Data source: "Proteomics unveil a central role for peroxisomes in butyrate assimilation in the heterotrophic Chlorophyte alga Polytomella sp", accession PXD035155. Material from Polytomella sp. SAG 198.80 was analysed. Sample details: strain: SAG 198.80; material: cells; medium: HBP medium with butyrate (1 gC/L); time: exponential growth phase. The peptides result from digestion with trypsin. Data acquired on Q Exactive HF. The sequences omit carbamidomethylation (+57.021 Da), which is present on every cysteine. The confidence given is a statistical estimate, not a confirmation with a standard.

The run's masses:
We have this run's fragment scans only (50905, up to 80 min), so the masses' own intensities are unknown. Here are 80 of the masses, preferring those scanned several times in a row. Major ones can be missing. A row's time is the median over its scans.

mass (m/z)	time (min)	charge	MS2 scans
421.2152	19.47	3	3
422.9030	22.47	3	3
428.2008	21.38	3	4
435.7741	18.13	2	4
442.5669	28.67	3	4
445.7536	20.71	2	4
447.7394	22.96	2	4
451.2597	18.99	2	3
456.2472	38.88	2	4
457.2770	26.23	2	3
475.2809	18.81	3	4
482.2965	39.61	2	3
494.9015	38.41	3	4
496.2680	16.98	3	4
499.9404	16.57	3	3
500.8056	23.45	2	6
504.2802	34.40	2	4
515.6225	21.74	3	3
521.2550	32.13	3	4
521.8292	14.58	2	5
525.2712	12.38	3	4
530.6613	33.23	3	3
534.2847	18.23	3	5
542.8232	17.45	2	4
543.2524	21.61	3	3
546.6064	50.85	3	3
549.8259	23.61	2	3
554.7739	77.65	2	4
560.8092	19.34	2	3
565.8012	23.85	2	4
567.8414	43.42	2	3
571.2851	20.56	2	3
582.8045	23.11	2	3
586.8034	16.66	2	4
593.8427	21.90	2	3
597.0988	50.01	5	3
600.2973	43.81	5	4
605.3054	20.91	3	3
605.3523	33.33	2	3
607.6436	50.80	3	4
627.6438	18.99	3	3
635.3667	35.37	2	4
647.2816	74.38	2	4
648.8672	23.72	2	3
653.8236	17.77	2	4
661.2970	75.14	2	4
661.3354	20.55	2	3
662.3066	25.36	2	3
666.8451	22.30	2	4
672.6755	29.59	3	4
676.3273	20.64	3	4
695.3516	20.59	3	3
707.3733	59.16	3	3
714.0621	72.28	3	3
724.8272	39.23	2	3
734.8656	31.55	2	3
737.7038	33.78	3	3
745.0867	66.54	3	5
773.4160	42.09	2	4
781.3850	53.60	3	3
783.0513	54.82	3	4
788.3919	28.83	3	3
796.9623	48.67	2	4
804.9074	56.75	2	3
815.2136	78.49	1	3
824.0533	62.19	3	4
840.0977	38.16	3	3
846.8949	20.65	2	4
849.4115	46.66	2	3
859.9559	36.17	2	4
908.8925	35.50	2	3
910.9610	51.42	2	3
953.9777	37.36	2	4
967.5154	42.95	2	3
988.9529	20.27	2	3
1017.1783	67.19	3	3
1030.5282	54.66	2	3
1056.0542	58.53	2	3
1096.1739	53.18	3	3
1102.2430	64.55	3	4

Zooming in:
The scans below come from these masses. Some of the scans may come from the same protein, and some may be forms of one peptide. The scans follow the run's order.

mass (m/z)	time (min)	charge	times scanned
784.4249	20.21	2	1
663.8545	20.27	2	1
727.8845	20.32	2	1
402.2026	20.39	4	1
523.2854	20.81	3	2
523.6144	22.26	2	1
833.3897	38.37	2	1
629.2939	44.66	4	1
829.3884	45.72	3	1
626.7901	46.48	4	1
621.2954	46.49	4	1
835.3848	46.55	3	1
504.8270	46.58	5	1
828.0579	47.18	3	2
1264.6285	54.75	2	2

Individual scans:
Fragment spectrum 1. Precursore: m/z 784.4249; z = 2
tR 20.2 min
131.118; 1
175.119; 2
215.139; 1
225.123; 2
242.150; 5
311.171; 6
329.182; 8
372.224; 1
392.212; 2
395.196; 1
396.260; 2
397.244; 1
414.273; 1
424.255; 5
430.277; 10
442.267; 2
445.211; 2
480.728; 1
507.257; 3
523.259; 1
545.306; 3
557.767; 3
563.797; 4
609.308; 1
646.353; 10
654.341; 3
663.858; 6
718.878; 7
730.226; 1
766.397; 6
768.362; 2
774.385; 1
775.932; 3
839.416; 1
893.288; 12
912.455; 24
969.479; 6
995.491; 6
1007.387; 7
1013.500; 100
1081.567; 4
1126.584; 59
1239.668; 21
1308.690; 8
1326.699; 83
Peptide matches:
  LQSLITEHTDAIAR - 99%
Protein: methylmalonate-semialdehyde dehydrogenase (CoA acylating) (PPAR00522_LOCUS416, A0A7S0UIT6, Polytomella parva)
Marked peaks: {"y1": 175.119, "int(IT)": 215.139, "b2-NH3": 225.123, "b2": 242.150, "b3-H2O": 311.171, "b3": 329.182, "y7++": 392.212, "a4": 414.273, "b4-H2O": 424.255, "y4": 430.277, "b4": 442.267, "y9++": 507.257, "y5": 545.306, "y10++": 563.797, "y6": 646.353, "y12++": 663.858, "y13-H2O++": 718.878, "y8": 912.455, "y9-H2O": 995.491, "y9": 1013.500, "y10": 1126.584, "y11": 1239.668, "y12-H2O": 1308.690, "y12": 1326.699}

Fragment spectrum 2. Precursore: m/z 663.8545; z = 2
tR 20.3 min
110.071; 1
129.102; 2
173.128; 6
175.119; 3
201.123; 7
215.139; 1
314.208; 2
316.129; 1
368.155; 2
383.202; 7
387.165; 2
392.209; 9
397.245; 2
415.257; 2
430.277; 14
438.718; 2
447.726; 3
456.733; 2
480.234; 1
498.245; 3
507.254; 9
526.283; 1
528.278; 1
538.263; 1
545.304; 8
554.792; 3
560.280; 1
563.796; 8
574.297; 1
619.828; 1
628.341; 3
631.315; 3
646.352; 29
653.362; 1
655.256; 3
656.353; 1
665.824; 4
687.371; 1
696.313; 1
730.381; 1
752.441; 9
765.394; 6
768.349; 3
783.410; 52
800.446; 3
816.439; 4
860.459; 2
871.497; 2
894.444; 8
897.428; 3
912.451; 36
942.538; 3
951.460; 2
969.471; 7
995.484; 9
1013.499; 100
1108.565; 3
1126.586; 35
Relative to scan 1, this peptide measures about 241.14 Da lighter. Recurring here: that scan's y5, y6, y7++, y8, y9, y9++, y10 and y10++. Shifted by that mass: scan 1's b4 to 201.123 (b2 here).
Peptide matches:
  SLITEHTDAIAR - 99%
Protein: methylmalonate-semialdehyde dehydrogenase (CoA acylating) (PPAR00522_LOCUS416, A0A7S0UIT6, Polytomella parva)
Marked peaks: {"imm. H": 110.071, "a2": 173.128, "y1": 175.119, "b2": 201.123, "int(IT)": 215.139, "b3": 314.208, "int(TEH)": 368.155, "y7-H2O++": 383.202, "y7++": 392.209, "b4-H2O": 397.245, "b4": 415.257, "y4": 430.277, "y8-H2O++": 447.726, "y8++": 456.733, "y9-H2O++": 498.245, "y9++": 507.254, "b5-H2O": 526.283, "y5-NH3": 528.278, "y5": 545.304, "y10-H2O++": 554.792, "y10++": 563.796, "y6-H2O": 628.341, "y6": 646.352, "y7-H2O": 765.394, "y7": 783.410, "y8-H2O": 894.444, "b8": 897.428, "y8": 912.451, "y9-H2O": 995.484, "y9": 1013.499, "y10-H2O": 1108.565, "y10": 1126.586}

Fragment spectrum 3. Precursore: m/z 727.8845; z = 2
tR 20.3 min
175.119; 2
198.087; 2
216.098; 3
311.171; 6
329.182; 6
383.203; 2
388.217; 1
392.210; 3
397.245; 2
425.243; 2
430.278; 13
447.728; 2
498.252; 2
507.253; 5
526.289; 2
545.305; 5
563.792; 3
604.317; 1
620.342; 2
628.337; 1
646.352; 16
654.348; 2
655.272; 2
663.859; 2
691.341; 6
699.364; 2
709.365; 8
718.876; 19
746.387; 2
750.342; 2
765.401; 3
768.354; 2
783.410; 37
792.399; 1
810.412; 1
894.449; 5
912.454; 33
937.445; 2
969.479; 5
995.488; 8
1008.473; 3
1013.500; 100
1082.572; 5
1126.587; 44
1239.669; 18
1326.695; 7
Compared with scan 1, the neutral mass is about 113.08 Da lighter. The peaks in common include scan 1's y8, y9, y9++, y10, y10++, y11, y12 and y12++. Shifted by that mass: that scan's b3 to 216.098 (b2 here), b4 to 329.182 (b3 here).
Peptide matches:
  QSLITEHTDAIAR - 99%
Protein: methylmalonate-semialdehyde dehydrogenase (CoA acylating) (PPAR00522_LOCUS416, A0A7S0UIT6, Polytomella parva)
Marked peaks: {"y1": 175.119, "b2-H2O": 198.087, "b2": 216.098, "b3-H2O": 311.171, "b3": 329.182, "y7-H2O++": 383.203, "y7++": 392.210, "b4-NH3": 425.243, "y4": 430.278, "y8-H2O++": 447.728, "y9-H2O++": 498.252, "y9++": 507.253, "b5-NH3": 526.289, "y5": 545.305, "y10++": 563.792, "y11++": 620.342, "y6-H2O": 628.337, "y6": 646.352, "b6-H2O": 654.348, "y12++": 663.859, "precursor-H2O++": 718.876, "y7-H2O": 765.401, "y7": 783.410, "y8-H2O": 894.449, "y8": 912.454, "y9-H2O": 995.488, "b9-NH3": 1008.473, "y9": 1013.500, "y10": 1126.587, "y11": 1239.669, "y12": 1326.695}

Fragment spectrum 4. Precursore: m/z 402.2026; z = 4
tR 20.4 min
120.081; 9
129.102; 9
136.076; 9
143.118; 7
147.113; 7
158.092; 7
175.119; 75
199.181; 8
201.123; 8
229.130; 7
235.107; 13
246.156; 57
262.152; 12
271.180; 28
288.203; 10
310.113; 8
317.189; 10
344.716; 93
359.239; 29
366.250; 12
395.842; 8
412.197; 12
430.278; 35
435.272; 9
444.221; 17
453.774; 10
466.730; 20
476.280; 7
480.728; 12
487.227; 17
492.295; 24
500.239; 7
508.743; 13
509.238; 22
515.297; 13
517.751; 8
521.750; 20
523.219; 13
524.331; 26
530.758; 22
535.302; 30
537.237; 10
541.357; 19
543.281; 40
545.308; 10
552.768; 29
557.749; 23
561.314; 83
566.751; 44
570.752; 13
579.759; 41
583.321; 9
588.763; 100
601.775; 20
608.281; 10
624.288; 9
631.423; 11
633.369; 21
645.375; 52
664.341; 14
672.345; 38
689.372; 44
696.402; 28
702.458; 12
Peptide matches:
  LQSLITEHTDAIAR with a calcium ion in place of two protons (+37.947 Da) (unlocalised) - 40%
Protein: methylmalonate-semialdehyde dehydrogenase (CoA acylating) (PPAR00522_LOCUS416, A0A7S0UIT6, Polytomella parva), if the peptide is right
Marked peaks: {"y1-NH3": 158.092, "y1": 175.119, "y2-NH3": 229.130, "y2": 246.156, "y3": 359.239, "y4": 430.278, "b8++": 480.728, "y5": 545.308, "b10-H2O++": 579.759, "b10++": 588.763, "b11++": 624.288}

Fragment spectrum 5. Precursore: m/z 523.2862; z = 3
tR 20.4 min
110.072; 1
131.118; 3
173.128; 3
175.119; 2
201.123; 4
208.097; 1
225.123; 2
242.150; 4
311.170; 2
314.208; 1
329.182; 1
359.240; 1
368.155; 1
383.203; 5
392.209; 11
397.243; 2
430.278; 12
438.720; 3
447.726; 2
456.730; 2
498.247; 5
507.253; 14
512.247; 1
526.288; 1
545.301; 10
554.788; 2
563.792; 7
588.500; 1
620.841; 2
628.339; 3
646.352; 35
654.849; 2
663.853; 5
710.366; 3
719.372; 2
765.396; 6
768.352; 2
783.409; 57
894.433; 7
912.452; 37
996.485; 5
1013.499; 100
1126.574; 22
The same neutral mass as scan 1, in a different charge state and at about the same time. Shared peaks include scan 1's y6, y7++, y8, y9, y9++, y10, y10++ and y12++.
Peptide matches:
  LQSLITEHTDAIAR - 99%
Protein: methylmalonate-semialdehyde dehydrogenase (CoA acylating) (PPAR00522_LOCUS416, A0A7S0UIT6, Polytomella parva)
Marked peaks: {"imm. H": 110.072, "int(SL-CO)": 173.128, "y1": 175.119, "int(SL)": 201.123, "b2-NH3": 225.123, "b2": 242.150, "b3-H2O": 311.170, "int(SLI)": 314.208, "b3": 329.182, "y3": 359.240, "int(TEH)": 368.155, "y7-H2O++": 383.203, "y7++": 392.209, "y4": 430.278, "y8-H2O++": 447.726, "y8++": 456.730, "y9-H2O++": 498.247, "y9++": 507.253, "y5": 545.301, "y10-H2O++": 554.788, "y10++": 563.792, "y6-H2O": 628.339, "y6": 646.352, "y12-H2O++": 654.849, "y12++": 663.853, "y13-NH3++": 719.372, "y7-H2O": 765.396, "y7": 783.409, "y8-H2O": 894.433, "y8": 912.452, "y9": 1013.499, "y10": 1126.574}

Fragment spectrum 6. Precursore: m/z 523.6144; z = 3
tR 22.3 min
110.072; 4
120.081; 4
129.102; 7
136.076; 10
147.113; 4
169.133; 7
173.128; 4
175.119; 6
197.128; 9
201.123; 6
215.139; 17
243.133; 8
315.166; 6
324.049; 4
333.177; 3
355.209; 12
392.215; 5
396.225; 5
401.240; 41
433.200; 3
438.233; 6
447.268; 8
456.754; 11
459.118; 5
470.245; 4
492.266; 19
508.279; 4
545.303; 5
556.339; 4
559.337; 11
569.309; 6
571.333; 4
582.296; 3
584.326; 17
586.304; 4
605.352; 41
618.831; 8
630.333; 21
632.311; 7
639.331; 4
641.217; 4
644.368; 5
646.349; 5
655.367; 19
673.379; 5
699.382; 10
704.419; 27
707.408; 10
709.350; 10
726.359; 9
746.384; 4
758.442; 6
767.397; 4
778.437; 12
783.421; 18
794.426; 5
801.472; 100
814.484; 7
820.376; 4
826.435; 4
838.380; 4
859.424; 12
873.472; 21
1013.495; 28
Compared with scan 5, the neutral mass is about 0.98 Da heavier. The peaks in common include that scan's y1, y5, y6, y7, y7++ and y9. Shifted by that mass: that scan's b2 to 243.133.
Peptide matches:
  LQ(+0.98)SLITEHTDAIAR - 55%
Protein: methylmalonate-semialdehyde dehydrogenase (CoA acylating) (PPAR00522_LOCUS416, A0A7S0UIT6, Polytomella parva), if the peptide is right
Marked peaks: {"imm. H": 110.072, "y1": 175.119, "a2": 215.139, "b2": 243.133, "y6-NH3++": 315.166, "y7++": 392.215, "y5": 545.303, "b5": 556.339, "y6": 646.349, "y7": 783.421, "y9": 1013.495}

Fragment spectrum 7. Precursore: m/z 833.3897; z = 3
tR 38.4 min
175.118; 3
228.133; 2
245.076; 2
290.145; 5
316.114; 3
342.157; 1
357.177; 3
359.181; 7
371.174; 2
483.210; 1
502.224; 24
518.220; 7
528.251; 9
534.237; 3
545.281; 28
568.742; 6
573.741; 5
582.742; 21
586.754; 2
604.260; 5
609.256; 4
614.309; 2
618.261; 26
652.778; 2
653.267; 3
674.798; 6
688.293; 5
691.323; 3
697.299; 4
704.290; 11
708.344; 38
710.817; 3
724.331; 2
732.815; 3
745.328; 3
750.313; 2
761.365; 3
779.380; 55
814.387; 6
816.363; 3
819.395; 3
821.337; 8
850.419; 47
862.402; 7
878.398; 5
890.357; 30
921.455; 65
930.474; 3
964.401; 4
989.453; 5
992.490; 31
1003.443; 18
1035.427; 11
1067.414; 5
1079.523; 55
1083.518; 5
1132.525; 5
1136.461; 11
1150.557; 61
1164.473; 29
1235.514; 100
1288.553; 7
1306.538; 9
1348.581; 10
Peptide matches:
  APHSPDSEVDEAIASAAAAYPAW(+15.99)R - 70%
Protein: methylmalonate-semialdehyde dehydrogenase (CoA acylating) (PPAR00522_LOCUS416, A0A7S0UIT6, Polytomella parva), if the peptide is right
Marked peaks: {"y1": 175.118, "int(DE)": 245.076, "int(DEA)": 316.114, "y2-H2O": 359.181, "b10++": 518.220, "y4-NH3": 528.251, "int(YPAW(+15.99))": 534.237, "y4": 545.281, "b11-H2O++": 573.741, "b11++": 582.742, "b12-H2O++": 609.256, "b12++": 618.261, "b13++": 674.798, "y5-NH3": 691.323, "y5": 708.344, "y6": 779.380, "b8": 821.337, "y7": 850.419, "y8": 921.455, "y9": 992.490, "b10": 1035.427, "y10": 1079.523, "y11": 1150.557, "b11": 1164.473, "b12": 1235.514}

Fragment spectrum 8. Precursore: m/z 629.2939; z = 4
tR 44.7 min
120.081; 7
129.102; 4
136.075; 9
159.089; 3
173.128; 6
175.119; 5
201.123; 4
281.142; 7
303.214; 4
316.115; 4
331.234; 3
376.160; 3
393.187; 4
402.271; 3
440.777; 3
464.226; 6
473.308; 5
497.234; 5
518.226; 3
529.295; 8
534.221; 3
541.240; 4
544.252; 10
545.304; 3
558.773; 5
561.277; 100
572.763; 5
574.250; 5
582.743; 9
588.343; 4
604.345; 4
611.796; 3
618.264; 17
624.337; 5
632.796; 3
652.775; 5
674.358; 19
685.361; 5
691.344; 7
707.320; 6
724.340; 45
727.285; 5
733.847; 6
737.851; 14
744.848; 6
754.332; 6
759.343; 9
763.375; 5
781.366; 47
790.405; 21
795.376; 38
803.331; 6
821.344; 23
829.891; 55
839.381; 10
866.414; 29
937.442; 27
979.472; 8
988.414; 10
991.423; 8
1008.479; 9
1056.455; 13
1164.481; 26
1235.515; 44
Peptide matches:
  APHSPDSEVDEAIASAAAAYPAW(+31.99)R - 90%
Protein: methylmalonate-semialdehyde dehydrogenase (CoA acylating) (PPAR00522_LOCUS416, A0A7S0UIT6, Polytomella parva)
Marked peaks: {"imm. Y": 136.075, "y1": 175.119, "y4++": 281.142, "int(DEA)": 316.115, "y2-NH3": 376.160, "b4": 393.187, "y3": 464.226, "b10++": 518.226, "y4-NH3": 544.252, "y4": 561.277, "b11++": 582.743, "b12++": 618.264, "y5-NH3": 707.320, "y5": 724.340, "y6": 795.376, "b8-H2O": 803.331, "b8": 821.344, "y7": 866.414, "y8": 937.442, "y9": 1008.479, "b11": 1164.481, "b12": 1235.515}

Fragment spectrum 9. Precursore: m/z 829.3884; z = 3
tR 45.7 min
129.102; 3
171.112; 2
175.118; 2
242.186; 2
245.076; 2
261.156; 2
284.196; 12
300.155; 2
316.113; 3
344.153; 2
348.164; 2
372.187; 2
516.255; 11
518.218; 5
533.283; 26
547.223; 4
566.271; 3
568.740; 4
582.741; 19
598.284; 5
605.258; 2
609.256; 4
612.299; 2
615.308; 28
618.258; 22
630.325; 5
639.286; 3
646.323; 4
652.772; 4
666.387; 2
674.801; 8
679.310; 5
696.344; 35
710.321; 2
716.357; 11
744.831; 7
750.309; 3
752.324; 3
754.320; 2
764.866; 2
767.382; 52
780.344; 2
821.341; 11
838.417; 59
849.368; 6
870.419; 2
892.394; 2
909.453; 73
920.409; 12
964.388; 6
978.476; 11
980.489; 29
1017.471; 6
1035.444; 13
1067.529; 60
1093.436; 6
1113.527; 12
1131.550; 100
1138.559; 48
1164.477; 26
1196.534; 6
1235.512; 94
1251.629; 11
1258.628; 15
Against scan 8, the neutral mass is about 28.00 Da lighter. Recurring here: scan 8's b8, b10++, b11, b11++, b12, b12++ and y1. Shifted by that mass: scan 8's y4 to 533.283, y5 to 696.344, y6 to 767.382, y7 to 838.417, y8 to 909.453.
Peptide matches:
  APHSPDSEVDEAIASAAAAYPAW(+3.99)R - 90%
Protein: methylmalonate-semialdehyde dehydrogenase (CoA acylating) (PPAR00522_LOCUS416, A0A7S0UIT6, Polytomella parva)
Marked peaks: {"y1": 175.118, "int(DE)": 245.076, "int(DEA)": 316.113, "y2-NH3": 348.164, "y4-NH3": 516.255, "b10++": 518.218, "y4": 533.283, "b11++": 582.741, "b12-H2O++": 609.256, "b12++": 618.258, "b13++": 674.801, "y5": 696.344, "b14++": 710.321, "b15-H2O++": 744.831, "y6": 767.382, "b16-H2O++": 780.344, "b8": 821.341, "y7": 838.417, "y8": 909.453, "b9": 920.409, "y9": 980.489, "y10": 1067.529, "y11": 1138.559, "b11": 1164.477, "b12": 1235.512}

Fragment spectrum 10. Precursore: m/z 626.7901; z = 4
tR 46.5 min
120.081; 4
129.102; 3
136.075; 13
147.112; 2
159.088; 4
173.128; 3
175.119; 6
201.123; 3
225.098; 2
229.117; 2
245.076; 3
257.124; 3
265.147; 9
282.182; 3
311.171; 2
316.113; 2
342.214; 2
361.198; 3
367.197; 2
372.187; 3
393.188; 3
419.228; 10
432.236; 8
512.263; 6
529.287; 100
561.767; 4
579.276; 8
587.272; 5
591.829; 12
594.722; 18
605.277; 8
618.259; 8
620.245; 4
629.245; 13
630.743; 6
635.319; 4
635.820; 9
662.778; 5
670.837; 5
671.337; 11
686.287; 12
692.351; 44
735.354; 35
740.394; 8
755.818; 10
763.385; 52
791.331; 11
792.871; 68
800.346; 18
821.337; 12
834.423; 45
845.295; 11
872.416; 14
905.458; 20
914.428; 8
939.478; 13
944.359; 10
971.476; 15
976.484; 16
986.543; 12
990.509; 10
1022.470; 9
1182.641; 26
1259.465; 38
Peptide matches: unknown

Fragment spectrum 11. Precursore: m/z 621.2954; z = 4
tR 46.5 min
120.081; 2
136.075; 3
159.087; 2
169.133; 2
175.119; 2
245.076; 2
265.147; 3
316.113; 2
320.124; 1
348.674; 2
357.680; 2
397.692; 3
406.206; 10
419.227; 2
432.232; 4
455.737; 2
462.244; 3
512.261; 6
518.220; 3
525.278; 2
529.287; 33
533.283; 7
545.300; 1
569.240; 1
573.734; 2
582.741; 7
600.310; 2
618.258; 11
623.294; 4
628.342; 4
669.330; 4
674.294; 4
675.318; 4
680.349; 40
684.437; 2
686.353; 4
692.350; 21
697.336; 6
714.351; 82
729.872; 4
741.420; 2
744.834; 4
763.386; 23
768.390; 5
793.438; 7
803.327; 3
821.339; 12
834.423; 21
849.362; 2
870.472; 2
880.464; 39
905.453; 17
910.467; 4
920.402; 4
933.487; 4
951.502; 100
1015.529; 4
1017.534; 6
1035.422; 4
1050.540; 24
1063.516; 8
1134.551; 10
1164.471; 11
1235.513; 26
Relative to scan 9, the neutral mass is about 3.99 Da lighter. Shared peaks include that scan's b8, b9, b10++, b11, b11++, b12, b12++ and y1. Shifted by that mass: that scan's y4 to 529.287, y5 to 692.350, y6 to 763.386, y7 to 834.423, y8 to 905.453.
Peptide matches:
  APHSPDSEVDEAIASAAAAYPAWR - 99%
Protein: methylmalonate-semialdehyde dehydrogenase (CoA acylating) (PPAR00522_LOCUS416, A0A7S0UIT6, Polytomella parva)
Marked peaks: {"imm. Y": 136.075, "y1": 175.119, "y4++": 265.147, "int(DEA)": 316.113, "y3": 432.232, "y4-NH3": 512.261, "b10++": 518.220, "y4": 529.287, "b11-H2O++": 573.734, "b11++": 582.741, "b12++": 618.258, "b7-H2O": 674.294, "y5-NH3": 675.318, "y5": 692.350, "b15-H2O++": 744.834, "y6": 763.386, "b8-H2O": 803.327, "b8": 821.339, "y7": 834.423, "y8": 905.453, "b9": 920.402, "b10": 1035.422, "y10": 1063.516, "y11": 1134.551, "b11": 1164.471, "b12": 1235.513}

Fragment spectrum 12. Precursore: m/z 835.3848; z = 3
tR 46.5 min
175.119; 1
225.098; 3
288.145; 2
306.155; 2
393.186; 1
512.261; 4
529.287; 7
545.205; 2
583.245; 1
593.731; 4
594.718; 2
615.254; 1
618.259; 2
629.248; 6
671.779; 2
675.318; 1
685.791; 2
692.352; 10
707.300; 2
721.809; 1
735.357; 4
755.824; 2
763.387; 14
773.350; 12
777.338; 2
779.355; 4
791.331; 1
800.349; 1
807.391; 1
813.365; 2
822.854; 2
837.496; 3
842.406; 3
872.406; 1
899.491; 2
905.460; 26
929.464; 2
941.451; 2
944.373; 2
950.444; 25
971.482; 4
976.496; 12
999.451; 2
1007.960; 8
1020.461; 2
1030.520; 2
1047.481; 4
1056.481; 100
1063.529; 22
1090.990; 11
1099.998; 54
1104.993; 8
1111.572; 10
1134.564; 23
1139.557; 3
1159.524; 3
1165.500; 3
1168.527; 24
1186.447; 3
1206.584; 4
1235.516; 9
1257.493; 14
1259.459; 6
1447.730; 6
Against scan 11, the neutral mass is about 21.98 Da heavier. Shared peaks include scan 11's y1, y4, y5, y6, y8, y10 and y11. Shifted by that mass, divided by the ion's charge: that scan's b11 to 1186.447, b11++ to 593.731, b12 to 1257.493, b12++ to 629.248.
Peptide matches:
  APHSPDSEVDEAIASAAAAYPAWR with a sodium ion in place of a proton (+21.982 Da); the site is not settled - 90%
Protein: methylmalonate-semialdehyde dehydrogenase (CoA acylating) (PPAR00522_LOCUS416, A0A7S0UIT6, Polytomella parva)
Marked peaks: {"y1": 175.119, "int(HS)": 225.098, "b3-H2O": 288.145, "b3": 306.155, "b4": 393.186, "y4-NH3": 512.261, "y4": 529.287, "b11++": 593.731, "b12++": 629.248, "y5-NH3": 675.318, "b13++": 685.791, "y5": 692.352, "y14++": 735.357, "b15-H2O++": 755.824, "y6": 763.387, "y22+++": 779.355, "b16-H2O++": 791.331, "b16++": 800.349, "y16++": 842.406, "y8": 905.460, "y18++": 950.444, "y9": 976.496, "y19-NH3++": 999.451, "y19++": 1007.960, "y20-H2O++": 1047.481, "y20++": 1056.481, "y10": 1063.529, "y21-H2O++": 1090.990, "y21++": 1099.998, "y11": 1134.564, "y22-H2O++": 1159.524, "y22++": 1168.527, "b11": 1186.447, "b12": 1257.493}

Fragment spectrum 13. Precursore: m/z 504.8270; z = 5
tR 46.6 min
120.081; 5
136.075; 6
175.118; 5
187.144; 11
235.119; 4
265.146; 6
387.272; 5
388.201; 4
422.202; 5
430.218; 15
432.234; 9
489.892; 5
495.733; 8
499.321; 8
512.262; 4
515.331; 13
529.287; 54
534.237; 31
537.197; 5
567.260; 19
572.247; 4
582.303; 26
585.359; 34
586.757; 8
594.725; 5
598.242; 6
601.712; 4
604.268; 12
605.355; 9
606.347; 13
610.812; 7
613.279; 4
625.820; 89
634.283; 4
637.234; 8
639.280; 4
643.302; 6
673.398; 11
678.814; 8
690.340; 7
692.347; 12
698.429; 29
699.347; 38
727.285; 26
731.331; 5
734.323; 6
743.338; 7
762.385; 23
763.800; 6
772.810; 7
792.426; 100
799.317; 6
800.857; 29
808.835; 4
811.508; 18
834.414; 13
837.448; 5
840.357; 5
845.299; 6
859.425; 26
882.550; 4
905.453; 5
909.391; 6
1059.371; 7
Peptide matches:
  APHSPDSEVDEAIASAAAAYPAWR and a calcium ion in place of two protons (+37.947 Da), position not fixed by the fragments - 40%
Protein: methylmalonate-semialdehyde dehydrogenase (CoA acylating) (PPAR00522_LOCUS416, A0A7S0UIT6, Polytomella parva), if the peptide is right
Marked peaks: {"imm. Y": 136.075, "y1": 175.118, "y4++": 265.146, "y3": 432.234, "y4-NH3": 512.262, "y4": 529.287, "b11++": 601.712, "b12++": 637.234, "y5": 692.347, "y14++": 743.338, "b15-H2O++": 763.800, "b15++": 772.810, "b16-H2O++": 799.317, "y15++": 800.857, "y7": 834.414, "y8": 905.453}

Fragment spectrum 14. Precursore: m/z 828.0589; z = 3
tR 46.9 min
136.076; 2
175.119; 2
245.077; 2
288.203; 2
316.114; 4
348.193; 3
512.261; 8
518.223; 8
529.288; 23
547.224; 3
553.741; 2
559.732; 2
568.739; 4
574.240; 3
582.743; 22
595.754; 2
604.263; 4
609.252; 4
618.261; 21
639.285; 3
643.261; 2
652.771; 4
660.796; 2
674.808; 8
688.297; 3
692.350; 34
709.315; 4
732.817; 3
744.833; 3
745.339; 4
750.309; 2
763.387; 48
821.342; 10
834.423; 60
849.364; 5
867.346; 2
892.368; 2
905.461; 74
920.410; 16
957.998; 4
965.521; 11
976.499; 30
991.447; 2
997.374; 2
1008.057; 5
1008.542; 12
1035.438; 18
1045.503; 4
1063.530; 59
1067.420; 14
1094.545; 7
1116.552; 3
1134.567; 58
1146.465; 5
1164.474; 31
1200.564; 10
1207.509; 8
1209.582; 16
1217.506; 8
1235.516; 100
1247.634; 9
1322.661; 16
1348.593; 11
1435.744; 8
The same neutral mass as scan 11, in a different charge state and at about the same time. Recurring here: that scan's y1, y4, y5, y6, y7, y8, y10 and y11.
Peptide matches:
  APHSPDSEVDEAIASAAAAYPAWR - 99%
Protein: methylmalonate-semialdehyde dehydrogenase (CoA acylating) (PPAR00522_LOCUS416, A0A7S0UIT6, Polytomella parva)
Marked peaks: {"imm. Y": 136.076, "y1": 175.119, "int(DE)": 245.077, "int(DEA)": 316.114, "y4-NH3": 512.261, "b10++": 518.223, "y4": 529.288, "b11++": 582.743, "b12-H2O++": 609.252, "b12++": 618.261, "int(PDSEVD)": 643.261, "b13++": 674.808, "y5": 692.350, "b15-H2O++": 744.833, "b15-H2O++ 13C": 745.339, "y6": 763.387, "b8": 821.342, "y7": 834.423, "y8": 905.461, "b9": 920.410, "y9": 976.499, "b10": 1035.438, "y20++": 1045.503, "y10": 1063.530, "y11-H2O": 1116.552, "y11": 1134.567, "b11-H2O": 1146.465, "b11": 1164.474, "b12-H2O": 1217.506, "b12": 1235.516, "b13": 1348.593}

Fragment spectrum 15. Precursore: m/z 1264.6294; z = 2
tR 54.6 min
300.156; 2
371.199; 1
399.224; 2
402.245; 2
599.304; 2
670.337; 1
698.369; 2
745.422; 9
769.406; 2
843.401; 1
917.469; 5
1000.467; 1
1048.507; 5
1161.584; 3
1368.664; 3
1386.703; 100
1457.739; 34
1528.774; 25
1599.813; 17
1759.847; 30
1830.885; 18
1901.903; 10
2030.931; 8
Peptide matches:
  GLEVVEAACAAAPQLMGDTIEGVAR - 99%
Protein: methylmalonate-semialdehyde dehydrogenase (CoA acylating) (PPAR00522_LOCUS416, A0A7S0UIT6, Polytomella parva)
Marked peaks: {"b3": 300.156, "b4": 399.224, "y4": 402.245, "b7": 698.369, "y7": 745.422, "b8": 769.406, "y9": 917.469, "b10": 1000.467, "y10": 1048.507, "y11": 1161.584, "y13": 1386.703, "y14": 1457.739, "y15": 1528.774, "y16": 1599.813, "y17": 1759.847, "y18": 1830.885, "y19": 1901.903, "y20": 2030.931}

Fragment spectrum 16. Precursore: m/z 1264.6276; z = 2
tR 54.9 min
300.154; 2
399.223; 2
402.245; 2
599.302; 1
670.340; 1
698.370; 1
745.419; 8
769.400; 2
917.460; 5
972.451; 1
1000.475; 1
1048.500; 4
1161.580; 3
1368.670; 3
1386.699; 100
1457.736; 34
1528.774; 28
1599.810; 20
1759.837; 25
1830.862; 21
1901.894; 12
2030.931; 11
The same precursor as scan 15 and at about the same time. Recurring here: that scan's y13, y14, y15, y16, y17, y18, y19 and y20.
Peptide matches:
  GLEVVEAACAAAPQLMGDTIEGVAR - 99%
Protein: methylmalonate-semialdehyde dehydrogenase (CoA acylating) (PPAR00522_LOCUS416, A0A7S0UIT6, Polytomella parva)
Marked peaks: {"b3": 300.154, "b4": 399.223, "y4": 402.245, "b7": 698.370, "y7": 745.419, "b8": 769.400, "y9": 917.460, "b10": 1000.475, "y10": 1048.500, "y11": 1161.580, "y13": 1386.699, "y14": 1457.736, "y15": 1528.774, "y16": 1599.810, "y17": 1759.837, "y18": 1830.862, "y19": 1901.894, "y20": 2030.931}

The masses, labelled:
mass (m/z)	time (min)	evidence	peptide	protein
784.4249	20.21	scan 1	LQSLITEHTDAIAR	methylmalonate-semialdehyde dehydrogenase (CoA acylating) (A0A7S0UIT6)
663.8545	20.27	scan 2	SLITEHTDAIAR	methylmalonate-semialdehyde dehydrogenase (CoA acylating) (A0A7S0UIT6)
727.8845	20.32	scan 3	QSLITEHTDAIAR	methylmalonate-semialdehyde dehydrogenase (CoA acylating) (A0A7S0UIT6)
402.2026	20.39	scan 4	LQSLITEHTDAIAR and a calcium ion in place of two protons (+37.947 Da), position not fixed by the fragments (only a guess)	methylmalonate-semialdehyde dehydrogenase (CoA acylating) (A0A7S0UIT6), if the peptide is right
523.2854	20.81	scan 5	LQSLITEHTDAIAR	methylmalonate-semialdehyde dehydrogenase (CoA acylating) (A0A7S0UIT6)
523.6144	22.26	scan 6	LQ(+0.98)SLITEHTDAIAR (uncertain)	methylmalonate-semialdehyde dehydrogenase (CoA acylating) (A0A7S0UIT6), if the peptide is right
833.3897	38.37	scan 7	APHSPDSEVDEAIASAAAAYPAW(+15.99)R (uncertain)	methylmalonate-semialdehyde dehydrogenase (CoA acylating) (A0A7S0UIT6), if the peptide is right
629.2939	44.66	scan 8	APHSPDSEVDEAIASAAAAYPAW(+31.99)R	methylmalonate-semialdehyde dehydrogenase (CoA acylating) (A0A7S0UIT6)
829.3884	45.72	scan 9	APHSPDSEVDEAIASAAAAYPAW(+3.99)R	methylmalonate-semialdehyde dehydrogenase (CoA acylating) (A0A7S0UIT6)
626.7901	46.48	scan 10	unlabelled	-
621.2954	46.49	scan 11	APHSPDSEVDEAIASAAAAYPAWR	methylmalonate-semialdehyde dehydrogenase (CoA acylating) (A0A7S0UIT6)
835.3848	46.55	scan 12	APHSPDSEVDEAIASAAAAYPAWR + a sodium ion in place of a proton (+21.982 Da) (site open)	methylmalonate-semialdehyde dehydrogenase (CoA acylating) (A0A7S0UIT6)
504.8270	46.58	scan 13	APHSPDSEVDEAIASAAAAYPAWR with a calcium ion in place of two protons (+37.947 Da) (unlocalised) (only a guess)	methylmalonate-semialdehyde dehydrogenase (CoA acylating) (A0A7S0UIT6), if the peptide is right
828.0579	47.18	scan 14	APHSPDSEVDEAIASAAAAYPAWR	methylmalonate-semialdehyde dehydrogenase (CoA acylating) (A0A7S0UIT6)
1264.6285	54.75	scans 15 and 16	GLEVVEAACAAAPQLMGDTIEGVAR	methylmalonate-semialdehyde dehydrogenase (CoA acylating) (A0A7S0UIT6)

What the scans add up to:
- Scans 1, 2, 3, 5, 8, 9, 11, 12, 14, 15 and 16: 5 peptides of methylmalonate-semialdehyde dehydrogenase (CoA acylating) (PPAR00522_LOCUS416, A0A7S0UIT6, Polytomella parva). These scans cover residues 73-96, 110-123 and 143-167 of its 574 residues. Scans 4, 6, 7 and 13 may belong here too.